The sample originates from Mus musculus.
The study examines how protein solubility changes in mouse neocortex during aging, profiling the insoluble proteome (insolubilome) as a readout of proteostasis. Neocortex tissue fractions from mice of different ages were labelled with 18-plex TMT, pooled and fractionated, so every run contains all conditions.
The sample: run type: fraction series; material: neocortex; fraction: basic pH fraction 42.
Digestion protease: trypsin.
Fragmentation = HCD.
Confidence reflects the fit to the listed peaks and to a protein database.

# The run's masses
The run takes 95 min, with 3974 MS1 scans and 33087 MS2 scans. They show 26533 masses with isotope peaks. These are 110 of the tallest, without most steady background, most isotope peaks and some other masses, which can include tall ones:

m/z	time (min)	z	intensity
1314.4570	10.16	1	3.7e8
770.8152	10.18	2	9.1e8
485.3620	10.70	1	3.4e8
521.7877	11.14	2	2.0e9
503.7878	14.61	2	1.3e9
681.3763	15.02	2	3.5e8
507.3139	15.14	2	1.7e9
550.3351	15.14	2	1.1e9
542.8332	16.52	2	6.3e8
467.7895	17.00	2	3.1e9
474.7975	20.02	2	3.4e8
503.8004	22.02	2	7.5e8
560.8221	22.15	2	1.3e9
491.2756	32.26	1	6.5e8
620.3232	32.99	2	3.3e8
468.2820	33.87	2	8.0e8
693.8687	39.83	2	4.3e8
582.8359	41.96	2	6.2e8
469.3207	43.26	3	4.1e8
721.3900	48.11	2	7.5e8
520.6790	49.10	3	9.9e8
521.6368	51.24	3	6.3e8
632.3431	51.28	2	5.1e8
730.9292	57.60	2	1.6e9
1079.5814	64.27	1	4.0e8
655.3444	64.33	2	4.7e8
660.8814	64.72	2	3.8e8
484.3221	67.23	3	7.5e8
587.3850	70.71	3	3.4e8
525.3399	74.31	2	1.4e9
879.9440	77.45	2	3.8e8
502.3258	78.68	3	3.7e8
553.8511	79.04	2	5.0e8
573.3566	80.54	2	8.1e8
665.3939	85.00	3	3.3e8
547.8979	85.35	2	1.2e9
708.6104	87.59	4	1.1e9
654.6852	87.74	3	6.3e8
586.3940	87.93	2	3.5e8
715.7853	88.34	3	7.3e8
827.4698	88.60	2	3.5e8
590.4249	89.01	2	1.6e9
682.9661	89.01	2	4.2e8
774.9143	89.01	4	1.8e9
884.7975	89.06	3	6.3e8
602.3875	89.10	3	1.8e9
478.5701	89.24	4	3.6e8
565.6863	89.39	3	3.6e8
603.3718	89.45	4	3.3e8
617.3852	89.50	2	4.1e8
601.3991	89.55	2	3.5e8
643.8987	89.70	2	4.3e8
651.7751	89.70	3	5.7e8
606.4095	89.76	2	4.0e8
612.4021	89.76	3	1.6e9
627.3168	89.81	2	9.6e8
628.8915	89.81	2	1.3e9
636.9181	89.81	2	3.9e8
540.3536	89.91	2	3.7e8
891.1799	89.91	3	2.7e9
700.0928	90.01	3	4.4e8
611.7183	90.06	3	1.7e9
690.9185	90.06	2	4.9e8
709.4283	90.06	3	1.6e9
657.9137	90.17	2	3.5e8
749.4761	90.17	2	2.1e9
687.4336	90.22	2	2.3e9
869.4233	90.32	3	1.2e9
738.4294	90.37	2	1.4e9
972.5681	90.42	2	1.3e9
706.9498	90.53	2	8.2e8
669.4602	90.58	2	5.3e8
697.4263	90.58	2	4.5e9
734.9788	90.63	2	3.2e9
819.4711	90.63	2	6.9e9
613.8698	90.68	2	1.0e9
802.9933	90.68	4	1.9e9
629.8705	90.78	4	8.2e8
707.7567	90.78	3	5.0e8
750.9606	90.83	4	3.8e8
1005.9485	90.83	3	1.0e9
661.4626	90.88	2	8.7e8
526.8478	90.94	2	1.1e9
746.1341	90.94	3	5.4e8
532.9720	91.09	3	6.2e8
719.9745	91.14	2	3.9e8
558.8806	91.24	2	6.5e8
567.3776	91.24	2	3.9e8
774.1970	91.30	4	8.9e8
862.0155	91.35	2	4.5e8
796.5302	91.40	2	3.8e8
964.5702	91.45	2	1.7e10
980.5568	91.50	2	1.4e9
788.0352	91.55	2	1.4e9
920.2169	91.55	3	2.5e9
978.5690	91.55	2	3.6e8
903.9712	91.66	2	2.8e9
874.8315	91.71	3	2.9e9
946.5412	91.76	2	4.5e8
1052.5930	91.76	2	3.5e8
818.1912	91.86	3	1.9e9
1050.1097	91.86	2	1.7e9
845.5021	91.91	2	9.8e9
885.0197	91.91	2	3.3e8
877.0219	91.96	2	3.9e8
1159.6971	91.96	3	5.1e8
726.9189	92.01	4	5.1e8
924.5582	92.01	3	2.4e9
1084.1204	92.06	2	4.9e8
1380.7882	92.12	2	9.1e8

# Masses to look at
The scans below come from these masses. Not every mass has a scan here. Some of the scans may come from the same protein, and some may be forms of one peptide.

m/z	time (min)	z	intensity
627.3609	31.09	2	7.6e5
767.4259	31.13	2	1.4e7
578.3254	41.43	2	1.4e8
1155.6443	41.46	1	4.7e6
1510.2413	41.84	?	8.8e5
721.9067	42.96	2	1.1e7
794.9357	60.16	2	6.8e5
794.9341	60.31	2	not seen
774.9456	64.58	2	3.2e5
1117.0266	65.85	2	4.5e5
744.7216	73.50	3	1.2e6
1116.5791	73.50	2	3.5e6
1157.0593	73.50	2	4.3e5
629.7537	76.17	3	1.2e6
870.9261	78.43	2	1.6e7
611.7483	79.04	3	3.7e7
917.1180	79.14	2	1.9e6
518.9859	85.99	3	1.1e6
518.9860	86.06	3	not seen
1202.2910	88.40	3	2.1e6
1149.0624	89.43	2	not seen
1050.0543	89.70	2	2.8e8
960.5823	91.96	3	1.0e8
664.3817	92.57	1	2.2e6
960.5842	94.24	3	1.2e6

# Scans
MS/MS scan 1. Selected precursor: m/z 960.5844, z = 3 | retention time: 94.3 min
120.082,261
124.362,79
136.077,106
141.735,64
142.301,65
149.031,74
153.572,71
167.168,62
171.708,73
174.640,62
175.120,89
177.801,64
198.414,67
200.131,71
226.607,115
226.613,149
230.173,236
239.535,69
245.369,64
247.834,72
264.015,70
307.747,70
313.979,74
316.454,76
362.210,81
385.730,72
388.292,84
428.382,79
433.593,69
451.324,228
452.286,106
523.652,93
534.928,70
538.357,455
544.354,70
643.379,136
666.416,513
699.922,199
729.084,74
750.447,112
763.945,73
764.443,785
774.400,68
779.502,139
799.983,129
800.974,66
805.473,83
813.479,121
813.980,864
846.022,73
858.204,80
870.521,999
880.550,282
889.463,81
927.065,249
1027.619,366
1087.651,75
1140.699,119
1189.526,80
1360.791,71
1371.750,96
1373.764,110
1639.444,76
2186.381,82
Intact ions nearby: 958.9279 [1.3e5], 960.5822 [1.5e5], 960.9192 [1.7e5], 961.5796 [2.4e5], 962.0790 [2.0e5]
Candidate: (tmtpro)-FTEK(tmtpro)GNLEVLLFTIQSK(tmtpro) (confidence 99%)
Protein: Spectrin beta chain, non-erythrocytic 1 (Sptbn1, Q62261)
Matched peaks: 870.521 (b10^2), 813.980 (b9^2), 764.443 (b8^2), 666.416 (y3), 538.357 (y2), 1027.619 (y6), 880.550 (y5), 120.082 (F immonium), 927.065 (b11^2), 451.324 (y1), 699.922 (b7^2), 779.502 (y4), 643.379 (b6^2), 1140.699 (y7), 452.286 (b1), 362.210 (int(LFT))

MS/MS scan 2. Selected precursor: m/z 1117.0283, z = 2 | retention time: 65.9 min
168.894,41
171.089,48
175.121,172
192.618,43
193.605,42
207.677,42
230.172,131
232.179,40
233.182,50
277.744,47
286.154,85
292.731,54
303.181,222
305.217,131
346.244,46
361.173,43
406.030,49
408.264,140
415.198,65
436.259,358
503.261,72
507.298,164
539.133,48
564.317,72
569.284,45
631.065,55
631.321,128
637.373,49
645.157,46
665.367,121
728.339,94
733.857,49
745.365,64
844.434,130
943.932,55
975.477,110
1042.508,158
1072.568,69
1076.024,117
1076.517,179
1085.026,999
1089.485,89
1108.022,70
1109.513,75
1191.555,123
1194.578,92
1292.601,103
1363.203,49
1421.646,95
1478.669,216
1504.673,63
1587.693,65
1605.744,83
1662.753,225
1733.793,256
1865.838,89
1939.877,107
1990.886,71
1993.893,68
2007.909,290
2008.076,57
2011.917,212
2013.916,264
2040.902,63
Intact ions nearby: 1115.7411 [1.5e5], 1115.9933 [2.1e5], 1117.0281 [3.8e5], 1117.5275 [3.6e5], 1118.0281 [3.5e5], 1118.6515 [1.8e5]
Candidate: (tmtpro)-MAGTM(ox)ETSEMVNGAAEQR (confidence 99%)
Protein: Spectrin beta chain, non-erythrocytic 1 (Sptbn1, Q62261)
Matched peaks: 1085.026 (parent-CH4SO^2), 436.259 (b1), 1733.793 (y17-CH4SO), 1662.753 (y16-CH4SO), 303.181 (y2), 175.121 (y1), 507.298 (b2), 408.264 (a1), 305.217 (tag ion), 844.434 (y8), 631.321 (y6), 1191.555 (y11), 665.367 (b4), 975.477 (y9), 1292.601 (y12), 1421.646 (y13), 728.339 (y7-NH3), 1194.578 (b9-CH4SO), 286.154 (y2-NH3), 503.261 (y4), 564.317 (b3), 1108.022 (parent-H2O^2), 415.198 (y3-NH3), 745.365 (y7), 1504.673 (y14-CH4SO), 2040.902 (b17-H2O), 637.373 (a4)

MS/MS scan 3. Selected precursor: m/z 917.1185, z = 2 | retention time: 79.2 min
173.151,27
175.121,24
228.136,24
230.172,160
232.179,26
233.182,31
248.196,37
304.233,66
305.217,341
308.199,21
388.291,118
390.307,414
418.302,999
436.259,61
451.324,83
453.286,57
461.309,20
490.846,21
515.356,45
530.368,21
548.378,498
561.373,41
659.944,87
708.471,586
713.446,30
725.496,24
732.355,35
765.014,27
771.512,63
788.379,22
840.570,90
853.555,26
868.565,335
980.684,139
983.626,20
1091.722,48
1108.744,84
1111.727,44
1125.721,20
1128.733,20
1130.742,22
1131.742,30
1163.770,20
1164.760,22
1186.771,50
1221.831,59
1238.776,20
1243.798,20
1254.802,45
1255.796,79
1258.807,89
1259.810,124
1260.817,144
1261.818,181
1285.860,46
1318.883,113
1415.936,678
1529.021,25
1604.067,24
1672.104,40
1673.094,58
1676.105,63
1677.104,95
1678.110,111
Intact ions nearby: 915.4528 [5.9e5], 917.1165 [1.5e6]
Candidate: (tmtpro)-LPPIQK(tmtpro)PK(tmtpro) (confidence 99%)
Protein: Myotubularin-related protein 5 (Sbf1, Q6ZPE2) (or a close relative)
Matched peaks: 418.302 (b1), 1415.936 (y7), 708.471 (y7^2), 548.378 (y2), 390.307 (a1), 305.217 (tag ion), 868.565 (int(PPIQK(tmtpro))), 980.684 (y3), 1318.883 (y6), 659.944 (y6^2), 1108.744 (y4), 451.324 (y1), 771.512 (int(PIQK(tmtpro))), 436.259 (int(PPIQ)), 1221.831 (y5), 1091.722 (y4-NH3), 1285.860 (b6), 515.356 (b2), 561.373 (int(QK(tmtpro))), 853.555 (b5), 725.496 (b4), 308.199 (int(PPI)), 530.368 (y2-H2O)

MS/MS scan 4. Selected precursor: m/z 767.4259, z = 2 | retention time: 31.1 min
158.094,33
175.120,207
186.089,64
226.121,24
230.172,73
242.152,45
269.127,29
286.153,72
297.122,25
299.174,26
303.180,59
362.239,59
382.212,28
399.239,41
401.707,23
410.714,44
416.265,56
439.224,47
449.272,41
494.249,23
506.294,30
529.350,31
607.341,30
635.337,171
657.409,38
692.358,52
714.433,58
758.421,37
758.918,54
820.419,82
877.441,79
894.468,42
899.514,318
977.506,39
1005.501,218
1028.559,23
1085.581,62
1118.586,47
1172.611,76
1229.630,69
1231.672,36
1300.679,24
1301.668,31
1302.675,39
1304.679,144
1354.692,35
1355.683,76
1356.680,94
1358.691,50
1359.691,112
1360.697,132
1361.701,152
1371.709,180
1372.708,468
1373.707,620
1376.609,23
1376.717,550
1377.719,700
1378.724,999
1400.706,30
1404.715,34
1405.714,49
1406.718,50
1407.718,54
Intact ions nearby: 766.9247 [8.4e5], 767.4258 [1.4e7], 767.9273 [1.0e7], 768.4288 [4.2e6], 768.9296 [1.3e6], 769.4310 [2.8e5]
Candidate: (tmtpro)-GSGEGQGQILQR (confidence 99%)
Protein: Myotubularin-related protein 5 (Sbf1, Q6ZPE2)
Matched peaks: 899.514 (y8), 1005.501 (b8), 175.120 (y1), 635.337 (b4), 820.419 (b6), 877.441 (b7), 1172.611 (y11), 286.153 (y2-NH3), 1085.581 (y10), 303.180 (y2), 362.239 (b1), 714.433 (y6), 416.265 (y3), 758.918 (parent-NH3^2), 692.358 (b5), 1118.586 (b9), 449.272 (b2), 399.239 (y3-NH3), 977.506 (a8), 657.409 (y5), 758.421 (parent-H2O^2), 1231.672 (b10), 158.094 (y1-NH3), 529.350 (y4), 506.294 (b3), 607.341 (a4), 299.174 (int(GQI)), 1028.559 (y9)

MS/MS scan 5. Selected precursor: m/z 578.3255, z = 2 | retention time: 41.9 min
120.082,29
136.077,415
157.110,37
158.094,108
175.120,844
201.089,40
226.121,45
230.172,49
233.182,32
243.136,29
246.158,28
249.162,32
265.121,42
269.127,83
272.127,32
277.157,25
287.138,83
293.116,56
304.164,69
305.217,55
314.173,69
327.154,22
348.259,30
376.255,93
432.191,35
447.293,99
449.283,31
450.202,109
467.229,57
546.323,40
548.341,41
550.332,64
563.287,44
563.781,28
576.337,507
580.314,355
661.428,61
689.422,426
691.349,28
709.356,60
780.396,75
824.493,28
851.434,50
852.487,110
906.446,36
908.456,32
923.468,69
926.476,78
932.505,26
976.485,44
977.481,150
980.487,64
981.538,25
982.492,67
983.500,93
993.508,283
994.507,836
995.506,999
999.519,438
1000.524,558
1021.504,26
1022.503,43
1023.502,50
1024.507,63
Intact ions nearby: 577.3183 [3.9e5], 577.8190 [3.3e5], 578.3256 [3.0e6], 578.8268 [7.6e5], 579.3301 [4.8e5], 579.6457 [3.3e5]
Candidate: (tmtpro)-AAELYER (confidence 99%)
Protein: cGMP-dependent 3',5'-cyclic phosphodiesterase (Pde2a, Q922S4)
Matched peaks: 175.120 (y1), 576.337 (b3), 689.422 (b4), 136.077 (Y immonium), 580.314 (y4), 852.487 (b5), 450.202 (y3-NH3), 158.094 (y1-NH3), 447.293 (b2), 376.255 (b1), 287.138 (y2-NH3), 780.396 (y6), 304.164 (y2), 314.173 (int(AEL)), 661.428 (a4), 709.356 (y5), 467.229 (y3), 293.116 (int(YE)), 305.217 (tag ion), 563.287 (y4-NH3), 265.121 (int(YE-CO)), 548.341 (a3), 201.089 (int(AE)), 157.110 (y1-H2O), 249.162 (int(LY-CO)), 348.259 (a1), 243.136 (int(EL)), 691.349 (y5-H2O), 824.493 (a5), 277.157 (int(LY)), 981.538 (b6)

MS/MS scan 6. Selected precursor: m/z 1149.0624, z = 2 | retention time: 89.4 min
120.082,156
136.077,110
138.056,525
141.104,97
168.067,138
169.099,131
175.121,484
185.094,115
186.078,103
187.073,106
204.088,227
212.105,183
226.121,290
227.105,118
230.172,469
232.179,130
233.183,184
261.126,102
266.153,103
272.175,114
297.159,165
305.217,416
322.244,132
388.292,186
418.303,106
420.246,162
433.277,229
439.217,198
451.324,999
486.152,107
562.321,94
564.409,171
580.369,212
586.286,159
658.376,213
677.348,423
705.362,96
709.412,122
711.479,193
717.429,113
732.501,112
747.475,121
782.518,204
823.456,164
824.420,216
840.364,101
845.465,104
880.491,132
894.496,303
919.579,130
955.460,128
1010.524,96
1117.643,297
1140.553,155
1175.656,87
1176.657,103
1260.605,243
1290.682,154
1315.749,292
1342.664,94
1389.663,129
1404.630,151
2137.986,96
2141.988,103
Candidate: (tmtpro)-QEDFMTTMDANEEK(tmtpro) (confidence 99%)
Protein: Spectrin beta chain, non-erythrocytic 1 (Sptbn1, Q62261)
Matched peaks: 451.324 (y1), 677.348 (b3), 305.217 (tag ion), 894.496 (y5), 433.277 (b1), 824.420 (b4), 580.369 (y2), 823.456 (y4), 120.082 (F immonium), 1140.553 (y7), 955.460 (b5), 709.412 (y3), 562.321 (b2), 1342.664 (y9)

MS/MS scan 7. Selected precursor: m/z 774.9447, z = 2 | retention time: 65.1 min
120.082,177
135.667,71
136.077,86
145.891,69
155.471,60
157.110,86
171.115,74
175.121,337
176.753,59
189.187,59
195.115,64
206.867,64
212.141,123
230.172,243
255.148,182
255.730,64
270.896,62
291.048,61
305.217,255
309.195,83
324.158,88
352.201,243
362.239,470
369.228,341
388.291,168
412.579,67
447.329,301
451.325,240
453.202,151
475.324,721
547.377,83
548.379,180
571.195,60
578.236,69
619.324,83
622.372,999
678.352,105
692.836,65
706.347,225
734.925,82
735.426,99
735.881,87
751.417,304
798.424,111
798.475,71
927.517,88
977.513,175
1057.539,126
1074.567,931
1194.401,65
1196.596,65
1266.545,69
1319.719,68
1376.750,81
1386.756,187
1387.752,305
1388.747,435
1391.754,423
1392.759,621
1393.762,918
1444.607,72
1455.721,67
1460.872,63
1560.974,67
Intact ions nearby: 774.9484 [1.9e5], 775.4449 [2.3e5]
Candidate: (tmtpro)-GIPPEEPGVPPR (confidence 99%)
Protein: Protein PRRC2A (Prrc2a, Q7TSC1)
Matched peaks: 622.372 (y6), 1074.567 (y10), 475.324 (b2), 362.239 (b1), 369.228 (y3), 175.121 (y1), 751.417 (y7), 447.329 (a2), 305.217 (tag ion), 352.201 (y3-NH3), 255.148 (y2-NH3), 977.513 (y9), 453.202 (int(PPEE)), 1057.539 (y10-NH3), 324.158 (int(PPE)), 927.517 (b6), 157.110 (y1-H2O), 798.475 (b5), 195.115 (int(PP))

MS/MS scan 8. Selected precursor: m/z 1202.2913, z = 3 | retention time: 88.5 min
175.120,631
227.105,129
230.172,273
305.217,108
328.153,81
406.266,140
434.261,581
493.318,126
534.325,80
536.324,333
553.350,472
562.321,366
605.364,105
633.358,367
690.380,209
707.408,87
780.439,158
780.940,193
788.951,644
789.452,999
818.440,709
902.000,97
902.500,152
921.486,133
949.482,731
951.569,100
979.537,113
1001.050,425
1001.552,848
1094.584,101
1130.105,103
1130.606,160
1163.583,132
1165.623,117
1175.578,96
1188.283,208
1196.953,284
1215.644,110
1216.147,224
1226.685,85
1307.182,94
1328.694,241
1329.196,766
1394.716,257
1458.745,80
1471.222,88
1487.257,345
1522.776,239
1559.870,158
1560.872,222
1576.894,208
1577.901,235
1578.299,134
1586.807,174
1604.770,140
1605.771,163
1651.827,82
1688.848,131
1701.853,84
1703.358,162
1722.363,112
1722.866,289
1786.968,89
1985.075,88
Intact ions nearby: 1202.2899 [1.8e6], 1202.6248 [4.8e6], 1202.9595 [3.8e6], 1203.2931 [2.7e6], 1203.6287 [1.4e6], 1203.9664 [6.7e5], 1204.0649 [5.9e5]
Candidate: (tmtpro)-EQAGQMPETAAGEPTPEPPRTSSPTSLPPLAR (confidence 90%)
Protein: Eukaryotic translation initiation factor 4 gamma, 3 (Eif4g3, A0AAA9WW03)
Matched peaks: 789.452 (y15^2 13C), 1001.552 (y19^2 13C), 949.482 (b6), 818.440 (b5), 788.951 (y15^2), 175.120 (y1), 434.261 (b1), 553.350 (y5), 1001.050 (y19^2), 633.358 (b3), 562.321 (b2), 536.324 (y5-NH3), 1328.694 (y26^2), 1577.901 (y15 13C), 1216.147 (y24^2 13C), 1560.872 (y15-NH3 13C), 690.380 (b4), 1576.894 (y15), 780.940 (y15-NH3^2 13C), 1605.771 (b13 13C), 1559.870 (y15-NH3), 780.439 (y15-NH3^2), 902.500 (y17^2 13C), 1604.770 (b13), 406.266 (a1), 921.486 (a6), 227.105 (int(PE)), 1215.644 (y24^2), 305.217 (tag ion), 605.364 (a3), 951.569 (y9), 902.000 (y17^2), 1175.578 (b8), 1226.685 (y12), 328.153 (int(PET)), 534.325 (a2)

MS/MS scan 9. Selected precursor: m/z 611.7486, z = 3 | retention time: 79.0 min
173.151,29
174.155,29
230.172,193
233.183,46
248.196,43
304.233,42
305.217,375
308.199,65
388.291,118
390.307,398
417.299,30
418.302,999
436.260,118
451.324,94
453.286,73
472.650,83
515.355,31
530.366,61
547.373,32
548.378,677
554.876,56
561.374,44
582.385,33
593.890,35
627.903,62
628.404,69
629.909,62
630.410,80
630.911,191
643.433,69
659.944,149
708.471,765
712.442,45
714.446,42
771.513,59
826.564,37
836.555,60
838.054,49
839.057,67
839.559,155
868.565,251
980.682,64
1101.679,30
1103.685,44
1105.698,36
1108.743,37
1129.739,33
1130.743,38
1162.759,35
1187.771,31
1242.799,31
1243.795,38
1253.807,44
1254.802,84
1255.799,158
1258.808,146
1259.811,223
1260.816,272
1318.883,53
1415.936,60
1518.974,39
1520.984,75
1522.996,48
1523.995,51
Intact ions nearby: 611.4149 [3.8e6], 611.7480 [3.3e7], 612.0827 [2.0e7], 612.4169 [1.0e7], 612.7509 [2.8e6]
Same neutral mass as scan 3, in a different charge state and at about the same time. The peaks in common include that scan's y1, y2, y3, y4, y6, y6^2, y7 and y7^2.
Candidate: (tmtpro)-LPPIQK(tmtpro)PK(tmtpro) (confidence 99%)
Protein: Myotubularin-related protein 5 (Sbf1, Q6ZPE2) (or a close relative)
Matched peaks: 418.302 (b1), 708.471 (y7^2), 548.378 (y2), 390.307 (a1), 305.217 (tag ion), 868.565 (int(PPIQK(tmtpro))), 659.944 (y6^2), 436.260 (int(PPIQ)), 451.324 (y1), 472.650 (y7^3), 643.433 (b6^2), 308.199 (int(PPI)), 980.682 (y3), 530.366 (y2-H2O), 1415.936 (y7), 771.513 (int(PIQK(tmtpro))), 554.876 (y4^2), 1318.883 (y6), 561.374 (int(QK(tmtpro))), 1108.743 (y4), 515.355 (b2)

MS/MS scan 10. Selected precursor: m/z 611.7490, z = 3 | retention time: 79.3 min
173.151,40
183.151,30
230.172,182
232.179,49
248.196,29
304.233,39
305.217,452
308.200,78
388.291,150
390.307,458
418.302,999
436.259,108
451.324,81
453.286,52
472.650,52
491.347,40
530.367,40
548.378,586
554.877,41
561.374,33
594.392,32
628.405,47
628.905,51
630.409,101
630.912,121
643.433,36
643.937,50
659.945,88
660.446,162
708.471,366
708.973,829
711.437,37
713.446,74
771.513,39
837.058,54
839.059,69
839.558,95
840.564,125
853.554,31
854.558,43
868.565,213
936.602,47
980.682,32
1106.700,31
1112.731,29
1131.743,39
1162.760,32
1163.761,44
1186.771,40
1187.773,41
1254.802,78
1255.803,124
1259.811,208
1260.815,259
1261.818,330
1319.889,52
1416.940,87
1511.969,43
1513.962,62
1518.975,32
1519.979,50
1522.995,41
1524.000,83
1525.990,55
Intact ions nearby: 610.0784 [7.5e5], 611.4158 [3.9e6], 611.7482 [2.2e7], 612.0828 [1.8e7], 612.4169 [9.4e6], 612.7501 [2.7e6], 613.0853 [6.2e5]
The same precursor as scan 9 and at about the same time. The peaks in common include that scan's b6^2, y1, y2, y3, y4^2, y6^2, y7^2 and y7^3.
Candidate: (tmtpro)-LPPIQK(tmtpro)PK(tmtpro) (confidence 99%)
Protein: Myotubularin-related protein 5 (Sbf1, Q6ZPE2) (or a close relative)
Matched peaks: 418.302 (b1), 548.378 (y2), 390.307 (a1), 305.217 (tag ion), 708.471 (y7^2), 868.565 (int(PPIQK(tmtpro))), 436.259 (int(PPIQ)), 659.945 (y6^2), 451.324 (y1), 308.200 (int(PPI)), 472.650 (y7^3), 643.937 (b6^2 13C), 554.877 (y4^2), 530.367 (y2-H2O), 771.513 (int(PIQK(tmtpro))), 643.433 (b6^2), 980.682 (y3), 853.554 (b5)

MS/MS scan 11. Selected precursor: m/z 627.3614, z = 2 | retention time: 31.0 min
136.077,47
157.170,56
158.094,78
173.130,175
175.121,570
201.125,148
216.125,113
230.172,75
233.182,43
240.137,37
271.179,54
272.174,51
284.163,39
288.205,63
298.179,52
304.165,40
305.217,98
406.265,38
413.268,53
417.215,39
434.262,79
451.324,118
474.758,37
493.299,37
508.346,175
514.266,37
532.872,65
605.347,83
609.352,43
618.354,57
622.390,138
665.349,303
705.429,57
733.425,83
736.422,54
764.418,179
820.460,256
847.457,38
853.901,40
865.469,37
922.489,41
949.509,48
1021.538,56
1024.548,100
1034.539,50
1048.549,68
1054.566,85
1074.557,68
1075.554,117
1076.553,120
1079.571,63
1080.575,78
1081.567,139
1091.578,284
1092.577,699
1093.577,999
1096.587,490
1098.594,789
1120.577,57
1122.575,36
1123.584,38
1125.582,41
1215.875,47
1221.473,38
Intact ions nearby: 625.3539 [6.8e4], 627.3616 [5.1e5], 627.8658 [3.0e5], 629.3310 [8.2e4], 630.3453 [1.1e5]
Candidate: (tmtpro)-ESSGVTTLR (confidence 99%)
Protein: Solute carrier family 53 member 1 (Xpr1, Q9Z0U0)
Matched peaks: 175.121 (y1), 665.349 (b4), 820.460 (y8), 764.418 (b5), 305.217 (tag ion), 733.425 (y7), 434.262 (b1), 158.094 (y1-NH3), 288.205 (y2), 618.354 (parent-H2O^2), 736.422 (a5), 271.179 (y2-NH3), 847.457 (b6-H2O), 406.265 (a1), 493.299 (a2), 865.469 (b6)

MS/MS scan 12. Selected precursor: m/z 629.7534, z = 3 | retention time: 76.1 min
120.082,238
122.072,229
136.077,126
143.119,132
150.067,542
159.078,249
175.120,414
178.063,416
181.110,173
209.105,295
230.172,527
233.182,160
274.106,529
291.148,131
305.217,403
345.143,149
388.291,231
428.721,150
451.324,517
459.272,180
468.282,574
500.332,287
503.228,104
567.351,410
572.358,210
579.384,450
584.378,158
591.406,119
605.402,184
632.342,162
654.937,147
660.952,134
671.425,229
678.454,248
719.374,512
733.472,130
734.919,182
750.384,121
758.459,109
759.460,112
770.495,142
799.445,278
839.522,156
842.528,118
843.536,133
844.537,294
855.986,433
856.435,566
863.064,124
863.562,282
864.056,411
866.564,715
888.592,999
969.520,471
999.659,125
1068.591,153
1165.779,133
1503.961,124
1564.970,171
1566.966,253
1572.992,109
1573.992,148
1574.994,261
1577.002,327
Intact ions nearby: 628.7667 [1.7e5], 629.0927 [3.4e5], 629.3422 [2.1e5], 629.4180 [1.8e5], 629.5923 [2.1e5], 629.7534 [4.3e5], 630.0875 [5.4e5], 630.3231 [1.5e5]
Candidate: (tmtpro)-YVK(tmtpro)PLVQK(tmtpro) (confidence 99%)
Protein: Cochlin (Coch, Q62507)
Matched peaks: 888.592 (y5), 468.282 (b1), 451.324 (y1), 579.384 (y2), 567.351 (b2), 305.217 (tag ion), 500.332 (b3^2), 678.454 (y3), 605.402 (b5^2), 654.937 (b6^2), 660.952 (y6^2), 136.077 (Y immonium), 999.659 (b3)

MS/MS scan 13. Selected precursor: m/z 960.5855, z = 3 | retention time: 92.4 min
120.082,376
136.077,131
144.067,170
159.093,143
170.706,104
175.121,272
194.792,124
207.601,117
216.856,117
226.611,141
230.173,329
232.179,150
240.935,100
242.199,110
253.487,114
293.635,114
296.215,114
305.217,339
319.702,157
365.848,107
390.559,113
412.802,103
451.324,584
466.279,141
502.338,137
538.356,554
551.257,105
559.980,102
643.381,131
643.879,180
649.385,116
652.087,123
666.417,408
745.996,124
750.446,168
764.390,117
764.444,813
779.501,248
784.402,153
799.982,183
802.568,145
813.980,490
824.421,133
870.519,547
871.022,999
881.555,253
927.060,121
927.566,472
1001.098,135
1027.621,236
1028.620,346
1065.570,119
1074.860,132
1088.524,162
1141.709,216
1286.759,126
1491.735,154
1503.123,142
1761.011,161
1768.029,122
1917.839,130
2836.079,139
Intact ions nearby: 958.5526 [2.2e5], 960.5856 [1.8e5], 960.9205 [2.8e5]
The same precursor as scan 1, but 2 min earlier. Recurring here: scan 1's b9^2, b10^2, b11^2, y1, y2, y3, y4 and y6.
Candidate: (tmtpro)-FTEK(tmtpro)GNLEVLLFTIQSK(tmtpro) (confidence 99%)
Protein: Spectrin beta chain, non-erythrocytic 1 (Sptbn1, Q62261)
Matched peaks: 871.022 (b10^2 13C), 764.444 (b8^2), 451.324 (y1), 538.356 (y2), 870.519 (b10^2), 813.980 (b9^2), 666.417 (y3), 120.082 (F immonium), 305.217 (tag ion), 779.501 (y4), 1027.621 (y6), 643.879 (b6^2 13C), 643.381 (b6^2), 927.060 (b11^2), 649.385 (y3-NH3)

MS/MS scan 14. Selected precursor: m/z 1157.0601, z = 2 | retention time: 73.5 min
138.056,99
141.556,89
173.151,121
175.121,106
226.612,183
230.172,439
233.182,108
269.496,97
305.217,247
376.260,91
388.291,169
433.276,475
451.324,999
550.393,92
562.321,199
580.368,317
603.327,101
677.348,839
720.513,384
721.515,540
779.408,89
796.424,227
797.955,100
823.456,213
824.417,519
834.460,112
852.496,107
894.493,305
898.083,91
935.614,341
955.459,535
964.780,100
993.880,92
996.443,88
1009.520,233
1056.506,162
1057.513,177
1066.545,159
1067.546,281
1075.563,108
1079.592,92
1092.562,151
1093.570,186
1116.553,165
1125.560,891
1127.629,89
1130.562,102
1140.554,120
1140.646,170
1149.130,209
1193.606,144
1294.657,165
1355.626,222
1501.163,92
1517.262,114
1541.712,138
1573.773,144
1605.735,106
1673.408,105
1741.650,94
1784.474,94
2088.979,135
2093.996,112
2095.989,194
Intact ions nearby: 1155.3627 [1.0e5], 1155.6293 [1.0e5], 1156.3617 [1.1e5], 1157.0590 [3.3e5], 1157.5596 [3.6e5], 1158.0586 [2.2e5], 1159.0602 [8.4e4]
Relative to scan 6, this peptide measures about 16.00 Da heavier. The peaks in common include scan 6's b2, b3, b4, b5, y1, y2, y4 and y5.
Candidate: (tmtpro)-QEDFMTTM(ox)DANEEK(tmtpro) (confidence 98%)
Protein: Spectrin beta chain, non-erythrocytic 1 (Sptbn1, Q62261)
Matched peaks: 451.324 (y1), 677.348 (b3), 955.459 (b5), 824.417 (b4), 433.276 (b1), 580.368 (y2), 894.493 (y5), 305.217 (tag ion), 1009.520 (y6), 796.424 (a4), 1355.626 (b9-CH4SO), 823.456 (y4), 562.321 (b2), 1093.570 (y7-CH4SO 13C), 1057.513 (b6 13C), 1294.657 (y9-CH4SO), 1056.506 (b6), 1092.562 (y7-CH4SO), 1193.606 (y8-CH4SO)

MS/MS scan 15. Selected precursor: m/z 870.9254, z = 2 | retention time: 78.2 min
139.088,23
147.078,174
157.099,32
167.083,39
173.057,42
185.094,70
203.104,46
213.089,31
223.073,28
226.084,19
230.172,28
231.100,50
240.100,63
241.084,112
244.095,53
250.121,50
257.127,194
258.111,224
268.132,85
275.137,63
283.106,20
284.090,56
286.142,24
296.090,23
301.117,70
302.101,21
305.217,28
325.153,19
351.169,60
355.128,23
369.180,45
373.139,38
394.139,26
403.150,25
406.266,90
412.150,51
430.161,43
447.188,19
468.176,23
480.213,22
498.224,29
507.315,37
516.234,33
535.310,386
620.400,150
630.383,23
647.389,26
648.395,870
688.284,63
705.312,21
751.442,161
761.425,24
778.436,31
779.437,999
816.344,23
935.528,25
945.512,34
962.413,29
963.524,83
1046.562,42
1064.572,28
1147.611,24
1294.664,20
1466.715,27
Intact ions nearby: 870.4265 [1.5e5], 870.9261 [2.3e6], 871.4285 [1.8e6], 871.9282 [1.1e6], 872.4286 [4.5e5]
Candidate: (tmtpro)-TELMPSTTEGDQQ (confidence 99%)
Protein: CKLF-like MARVEL transmembrane domain-containing protein 5 (Cmtm5, Q9D6G9)
Matched peaks: 779.437 (b4), 648.395 (b3), 535.310 (b2), 258.111 (y2-NH3), 257.127 (y2-H2O), 147.078 (y1), 751.442 (a4), 620.400 (a3), 406.266 (b1), 268.132 (int(PST-H2O)), 963.524 (b6), 301.117 (int(GDQ)), 185.094 (int(PS)), 275.137 (y2), 284.090 (int(EGD-H2O)), 244.095 (int(DQ)), 231.100 (int(TE)), 203.104 (int(TT)), 430.161 (y4-NH3), 173.057 (int(GD)), 1046.562 (b7-H2O), 167.083 (int(PS-H2O)), 373.139 (y3-NH3), 507.315 (a2), 945.512 (b6-H2O), 516.234 (int(PSTTE)), 157.099 (int(PS-CO)), 213.089 (int(TE-H2O)), 962.413 (y9), 1064.572 (b7), 305.217 (tag ion), 1466.715 (b11), 403.150 (int(TEGD)), 935.528 (a6), 1147.611 (b8-H2O), 761.425 (b4-H2O), 286.142 (int(PST)), 630.383 (b3-H2O), 302.101 (int(EGD)), 1294.664 (b9), 447.188 (y4)

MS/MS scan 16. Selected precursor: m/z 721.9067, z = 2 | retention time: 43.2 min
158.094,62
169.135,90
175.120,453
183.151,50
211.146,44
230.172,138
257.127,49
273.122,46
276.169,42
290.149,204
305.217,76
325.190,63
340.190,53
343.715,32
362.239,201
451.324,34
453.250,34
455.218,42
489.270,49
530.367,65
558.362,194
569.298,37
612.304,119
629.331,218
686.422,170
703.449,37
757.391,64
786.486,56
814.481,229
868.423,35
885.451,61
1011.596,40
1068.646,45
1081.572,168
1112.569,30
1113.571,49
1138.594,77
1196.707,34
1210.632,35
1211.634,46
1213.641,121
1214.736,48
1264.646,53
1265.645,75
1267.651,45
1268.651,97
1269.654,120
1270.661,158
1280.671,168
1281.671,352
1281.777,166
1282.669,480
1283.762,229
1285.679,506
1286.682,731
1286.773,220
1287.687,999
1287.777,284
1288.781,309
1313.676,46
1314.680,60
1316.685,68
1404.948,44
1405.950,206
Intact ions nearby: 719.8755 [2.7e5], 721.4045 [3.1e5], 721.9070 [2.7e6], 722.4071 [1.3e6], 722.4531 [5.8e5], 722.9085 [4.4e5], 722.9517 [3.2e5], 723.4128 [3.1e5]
Candidate: (tmtpro)-GPVQQPLEDR (confidence 99%)
Protein: Eukaryotic translation initiation factor 4 gamma, 3 (Eif4g3, A0AAA9WW03)
Matched peaks: 175.120 (y1), 814.481 (b5), 629.331 (y5), 290.149 (y2), 362.239 (b1), 558.362 (b3), 686.422 (b4), 1081.572 (y9), 612.304 (y5-NH3), 305.217 (tag ion), 530.367 (a3), 757.391 (y6), 325.190 (int(PVQ)), 158.094 (y1-NH3), 885.451 (y7), 786.486 (a5), 340.190 (int(PLE)), 273.122 (y2-NH3), 455.218 (int(PLED)), 868.423 (y7-NH3), 453.250 (int(PVQQ))

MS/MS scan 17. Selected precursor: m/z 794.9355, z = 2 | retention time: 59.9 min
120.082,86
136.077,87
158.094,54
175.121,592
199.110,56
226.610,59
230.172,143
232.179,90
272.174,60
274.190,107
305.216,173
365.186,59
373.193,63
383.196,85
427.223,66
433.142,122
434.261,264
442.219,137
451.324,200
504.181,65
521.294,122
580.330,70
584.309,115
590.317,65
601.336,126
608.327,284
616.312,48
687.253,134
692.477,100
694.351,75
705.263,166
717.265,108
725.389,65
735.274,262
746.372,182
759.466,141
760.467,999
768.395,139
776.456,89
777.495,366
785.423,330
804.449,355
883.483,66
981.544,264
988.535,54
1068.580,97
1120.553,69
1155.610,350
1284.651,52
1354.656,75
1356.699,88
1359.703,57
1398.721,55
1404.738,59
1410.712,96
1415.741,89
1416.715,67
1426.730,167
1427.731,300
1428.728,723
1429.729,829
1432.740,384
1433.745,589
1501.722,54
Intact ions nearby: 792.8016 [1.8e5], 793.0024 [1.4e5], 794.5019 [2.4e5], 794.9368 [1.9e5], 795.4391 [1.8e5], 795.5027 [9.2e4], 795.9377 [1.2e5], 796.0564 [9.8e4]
Candidate: (tmtpro)-ESSPVPSPTLDR (confidence 99%)
Protein: Spectrin beta chain, non-erythrocytic 1 (Sptbn1, Q62261)
Matched peaks: 175.121 (y1), 804.449 (b5), 1155.610 (y11), 785.423 (y7), 608.327 (b3), 981.544 (y9), 434.261 (b1), 305.216 (tag ion), 768.395 (y7-NH3), 601.336 (y5), 521.294 (b2), 584.309 (y5-NH3), 1068.580 (y10), 776.456 (a5), 383.196 (int(PSPT)), 580.330 (a3), 427.223 (int(PTLD)), 590.317 (b3-H2O), 158.094 (y1-NH3), 988.535 (b7)

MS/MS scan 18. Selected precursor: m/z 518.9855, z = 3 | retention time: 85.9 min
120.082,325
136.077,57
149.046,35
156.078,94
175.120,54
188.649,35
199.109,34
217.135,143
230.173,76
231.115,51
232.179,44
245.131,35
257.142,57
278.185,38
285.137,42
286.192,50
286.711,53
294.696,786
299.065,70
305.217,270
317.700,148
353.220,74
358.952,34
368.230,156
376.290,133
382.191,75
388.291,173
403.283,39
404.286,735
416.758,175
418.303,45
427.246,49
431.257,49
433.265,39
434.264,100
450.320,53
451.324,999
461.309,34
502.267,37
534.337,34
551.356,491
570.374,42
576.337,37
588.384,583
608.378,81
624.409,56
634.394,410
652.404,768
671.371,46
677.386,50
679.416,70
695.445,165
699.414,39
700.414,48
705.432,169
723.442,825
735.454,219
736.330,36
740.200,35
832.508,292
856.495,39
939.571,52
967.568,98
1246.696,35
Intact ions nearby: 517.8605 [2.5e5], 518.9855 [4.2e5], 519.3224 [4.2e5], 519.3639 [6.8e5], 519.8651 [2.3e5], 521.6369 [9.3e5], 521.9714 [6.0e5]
Candidate: (tmtpro)-VFTAPFHK(tmtpro) (confidence 99%)
Protein: Solute carrier family 53 member 1 (Xpr1, Q9Z0U0)
Matched peaks: 451.324 (y1), 723.442 (b4), 294.696 (y2^2), 652.404 (b3), 404.286 (b1), 588.384 (y2), 551.356 (b2), 634.394 (b3-H2O), 120.082 (F immonium), 832.508 (y4), 305.217 (tag ion), 735.454 (y3), 416.758 (y4^2), 705.432 (b4-H2O), 695.445 (a4), 368.230 (y3^2), 217.135 (int(PF-CO)), 376.290 (a1), 967.568 (b6), 382.191 (int(PFH)), 257.142 (int(FH-CO)), 624.409 (a3), 939.571 (a6), 285.137 (int(FH)), 570.374 (y2-H2O), 576.337 (y7^2), 245.131 (int(PF))

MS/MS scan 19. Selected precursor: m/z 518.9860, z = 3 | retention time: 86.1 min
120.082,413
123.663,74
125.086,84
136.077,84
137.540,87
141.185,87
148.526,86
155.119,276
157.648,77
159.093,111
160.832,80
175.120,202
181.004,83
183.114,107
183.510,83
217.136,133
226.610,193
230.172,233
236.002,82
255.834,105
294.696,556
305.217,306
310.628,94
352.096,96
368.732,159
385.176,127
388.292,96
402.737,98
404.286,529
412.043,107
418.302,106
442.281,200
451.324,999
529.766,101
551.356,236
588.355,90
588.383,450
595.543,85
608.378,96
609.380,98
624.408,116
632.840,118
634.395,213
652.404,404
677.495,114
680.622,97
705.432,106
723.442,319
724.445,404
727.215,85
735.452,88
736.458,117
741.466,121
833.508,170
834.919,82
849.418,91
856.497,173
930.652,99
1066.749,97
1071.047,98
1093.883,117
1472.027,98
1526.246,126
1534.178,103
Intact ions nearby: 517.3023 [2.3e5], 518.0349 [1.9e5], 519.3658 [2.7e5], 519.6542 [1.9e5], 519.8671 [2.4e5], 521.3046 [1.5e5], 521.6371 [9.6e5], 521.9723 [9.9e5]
The same precursor as scan 18 and at about the same time. Shared peaks include scan 18's b1, b2, b3, b4, y1, y2, y2^2 and y3.
Candidate: (tmtpro)-VFTAPFHK(tmtpro) (confidence 99%)
Protein: Solute carrier family 53 member 1 (Xpr1, Q9Z0U0)
Matched peaks: 451.324 (y1), 294.696 (y2^2), 404.286 (b1), 588.383 (y2), 120.082 (F immonium), 652.404 (b3), 723.442 (b4), 305.217 (tag ion), 551.356 (b2), 634.395 (b3-H2O), 624.408 (a3), 705.432 (b4-H2O), 735.452 (y3)

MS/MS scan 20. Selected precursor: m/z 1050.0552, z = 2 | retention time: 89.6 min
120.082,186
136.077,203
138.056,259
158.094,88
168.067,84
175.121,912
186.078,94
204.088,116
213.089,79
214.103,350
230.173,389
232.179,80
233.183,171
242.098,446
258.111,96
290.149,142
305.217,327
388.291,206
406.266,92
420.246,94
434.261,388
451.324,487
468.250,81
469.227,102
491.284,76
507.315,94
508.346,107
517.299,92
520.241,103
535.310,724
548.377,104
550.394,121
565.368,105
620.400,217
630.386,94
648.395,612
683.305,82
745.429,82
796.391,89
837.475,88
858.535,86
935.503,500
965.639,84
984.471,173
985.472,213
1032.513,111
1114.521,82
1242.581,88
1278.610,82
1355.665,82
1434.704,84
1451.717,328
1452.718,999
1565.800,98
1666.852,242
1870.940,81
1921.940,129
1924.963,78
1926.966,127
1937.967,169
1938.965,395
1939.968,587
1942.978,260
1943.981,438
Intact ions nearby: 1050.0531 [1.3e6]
Candidate: (tmtpro)-ETIPLQESTLYTEDR (confidence 99%)
Protein: Palmitoyl-protein thioesterase 1 (Ppt1, O88531)
Matched peaks: 175.121 (y1), 535.310 (b2), 648.395 (b3), 434.261 (b1), 1451.717 (y12), 305.217 (tag ion), 620.400 (a3), 985.472 (y8 13C), 136.077 (Y immonium), 984.471 (y8), 290.149 (y2), 520.241 (y4), 630.386 (b3-H2O), 507.315 (a2), 406.266 (a1), 517.299 (b2-H2O), 796.391 (y6), 158.094 (y1-NH3), 858.535 (b5), 683.305 (y5), 468.250 (int(PLQE))

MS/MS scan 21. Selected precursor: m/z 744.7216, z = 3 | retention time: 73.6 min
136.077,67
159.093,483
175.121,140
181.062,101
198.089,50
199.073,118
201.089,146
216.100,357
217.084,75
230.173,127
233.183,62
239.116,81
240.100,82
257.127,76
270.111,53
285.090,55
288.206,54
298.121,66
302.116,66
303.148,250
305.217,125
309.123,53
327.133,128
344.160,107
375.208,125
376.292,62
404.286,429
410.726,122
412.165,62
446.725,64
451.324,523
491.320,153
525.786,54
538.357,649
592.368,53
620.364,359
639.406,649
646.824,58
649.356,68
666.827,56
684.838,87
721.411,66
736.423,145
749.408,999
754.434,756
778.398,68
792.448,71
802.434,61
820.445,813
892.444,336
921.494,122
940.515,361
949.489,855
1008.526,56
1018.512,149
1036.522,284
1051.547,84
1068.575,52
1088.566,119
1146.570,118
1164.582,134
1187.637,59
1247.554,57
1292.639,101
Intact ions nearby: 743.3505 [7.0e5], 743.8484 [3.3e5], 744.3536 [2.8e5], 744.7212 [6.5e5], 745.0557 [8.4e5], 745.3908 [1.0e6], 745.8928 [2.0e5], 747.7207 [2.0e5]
Candidate: (tmtpro)-VSEEAESQQWDTSK(tmtpro) (confidence 99%)
Protein: Spectrin beta chain, non-erythrocytic 1 (Sptbn1, Q62261)
Matched peaks: 749.408 (b4), 949.489 (b6), 820.445 (b5), 754.434 (y4), 538.357 (y2), 639.406 (y3), 451.324 (y1), 159.093 (W immonium), 404.286 (b1), 940.515 (y5), 620.364 (b3), 216.100 (int(SQ)), 1036.522 (b7), 491.320 (b2), 1018.512 (b7-H2O), 201.089 (int(EA)), 736.423 (y4-H2O), 1164.582 (b8), 305.217 (tag ion), 921.494 (a6), 1146.570 (b8-H2O), 199.073 (int(SE-H2O)), 344.160 (int(SQQ)), 1292.639 (b9), 1051.547 (y6-NH3), 257.127 (int(QQ)), 217.084 (int(SE)), 792.448 (a5), 302.116 (int(WD)), 721.411 (a4), 376.292 (a1), 802.434 (b5-H2O), 1008.526 (a7), 525.786 (y6-H2O^2), 592.368 (a3), 1068.575 (y6), 198.089 (int(SQ-H2O))

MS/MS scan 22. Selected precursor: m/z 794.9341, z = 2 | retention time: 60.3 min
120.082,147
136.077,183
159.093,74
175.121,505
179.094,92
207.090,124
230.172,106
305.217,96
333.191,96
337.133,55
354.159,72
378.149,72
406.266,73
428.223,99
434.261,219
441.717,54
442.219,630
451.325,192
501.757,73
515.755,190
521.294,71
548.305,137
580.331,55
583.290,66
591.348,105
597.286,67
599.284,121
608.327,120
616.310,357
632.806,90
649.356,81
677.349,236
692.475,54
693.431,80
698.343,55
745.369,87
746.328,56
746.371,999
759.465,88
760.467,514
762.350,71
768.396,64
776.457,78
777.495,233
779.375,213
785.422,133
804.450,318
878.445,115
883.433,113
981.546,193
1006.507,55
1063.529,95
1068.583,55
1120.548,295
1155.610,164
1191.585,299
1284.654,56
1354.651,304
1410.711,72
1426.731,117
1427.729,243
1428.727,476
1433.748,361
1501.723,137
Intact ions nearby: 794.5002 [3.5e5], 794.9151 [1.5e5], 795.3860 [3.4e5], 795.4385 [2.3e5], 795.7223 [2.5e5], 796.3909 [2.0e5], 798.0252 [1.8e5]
The same precursor as scan 17 and at about the same time. Recurring here: that scan's b2, b3, b5, y1, y7, y9, y10 and y11.
Candidate: (tmtpro)-ESSPVPSPTLDR (confidence 90%)
Protein: Spectrin beta chain, non-erythrocytic 1 (Sptbn1, Q62261)
Matched peaks: 175.121 (y1), 804.450 (b5), 434.261 (b1), 981.546 (y9), 1155.610 (y11), 785.422 (y7), 608.327 (b3), 305.217 (tag ion), 776.457 (a5), 406.266 (a1), 521.294 (b2), 768.396 (y7-NH3), 1068.583 (y10), 580.331 (a3)

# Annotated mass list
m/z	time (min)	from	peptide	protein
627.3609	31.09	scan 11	(tmtpro)-ESSGVTTLR	Xpr1
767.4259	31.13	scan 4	(tmtpro)-GSGEGQGQILQR	Sbf1
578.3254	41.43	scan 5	(tmtpro)-AAELYER	Pde2a
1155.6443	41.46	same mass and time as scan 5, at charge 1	(tmtpro)-AAELYER	Pde2a
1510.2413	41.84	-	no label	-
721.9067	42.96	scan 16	(tmtpro)-GPVQQPLEDR	Eif4g3
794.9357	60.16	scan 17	(tmtpro)-ESSPVPSPTLDR	Sptbn1
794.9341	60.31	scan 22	(tmtpro)-ESSPVPSPTLDR	Sptbn1
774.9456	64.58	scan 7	(tmtpro)-GIPPEEPGVPPR	Prrc2a
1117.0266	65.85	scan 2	(tmtpro)-MAGTM(ox)ETSEMVNGAAEQR	Sptbn1
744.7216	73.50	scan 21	(tmtpro)-VSEEAESQQWDTSK(tmtpro)	Sptbn1
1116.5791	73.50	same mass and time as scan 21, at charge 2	(tmtpro)-VSEEAESQQWDTSK(tmtpro)	Sptbn1
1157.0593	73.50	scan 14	(tmtpro)-QEDFMTTM(ox)DANEEK(tmtpro)	Sptbn1
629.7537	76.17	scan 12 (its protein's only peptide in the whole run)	(tmtpro)-YVK(tmtpro)PLVQK(tmtpro)	Coch (rests on one peptide)
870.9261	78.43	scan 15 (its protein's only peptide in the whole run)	(tmtpro)-TELMPSTTEGDQQ	Cmtm5 (rests on one peptide)
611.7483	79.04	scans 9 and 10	(tmtpro)-LPPIQK(tmtpro)PK(tmtpro)	Sbf1 (or a close relative)
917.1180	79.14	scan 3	(tmtpro)-LPPIQK(tmtpro)PK(tmtpro)	Sbf1 (or a close relative)
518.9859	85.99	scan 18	(tmtpro)-VFTAPFHK(tmtpro)	Xpr1
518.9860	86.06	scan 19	(tmtpro)-VFTAPFHK(tmtpro)	Xpr1
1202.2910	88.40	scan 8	(tmtpro)-EQAGQMPETAAGEPTPEPPRTSSPTSLPPLAR	Eif4g3
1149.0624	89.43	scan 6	(tmtpro)-QEDFMTTMDANEEK(tmtpro)	Sptbn1
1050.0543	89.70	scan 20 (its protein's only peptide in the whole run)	(tmtpro)-ETIPLQESTLYTEDR	Ppt1 (rests on one peptide)
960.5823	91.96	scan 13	(tmtpro)-FTEK(tmtpro)GNLEVLLFTIQSK(tmtpro)	Sptbn1
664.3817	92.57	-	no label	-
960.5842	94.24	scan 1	(tmtpro)-FTEK(tmtpro)GNLEVLLFTIQSK(tmtpro)	Sptbn1

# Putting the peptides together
- Scans 1, 2, 6, 13, 14, 17, 21 and 22: 5 peptides of Spectrin beta chain, non-erythrocytic 1 (Sptbn1, Q62261). These scans cover residues 356-372, 1211-1224, 2109-2122, 2140-2157 and 2162-2173 of its 2363 residues.
- Scans 3, 4, 9 and 10: 2 peptides of Myotubularin-related protein 5 (Sbf1, Q6ZPE2). These scans cover residues 19-30 and 876-883 of its 1867 residues. 1 of the peptides could also come from a close relative.
- Scans 8 and 16: 2 peptides of Eukaryotic translation initiation factor 4 gamma, 3 (Eif4g3, A0AAA9WW03). These scans cover residues 215-224 and 546-577 of its 1880 residues.
- Scans 11, 18 and 19: 2 peptides of Solute carrier family 53 member 1 (Xpr1, Q9Z0U0). These scans cover residues 100-108 and 381-388 of its 695 residues.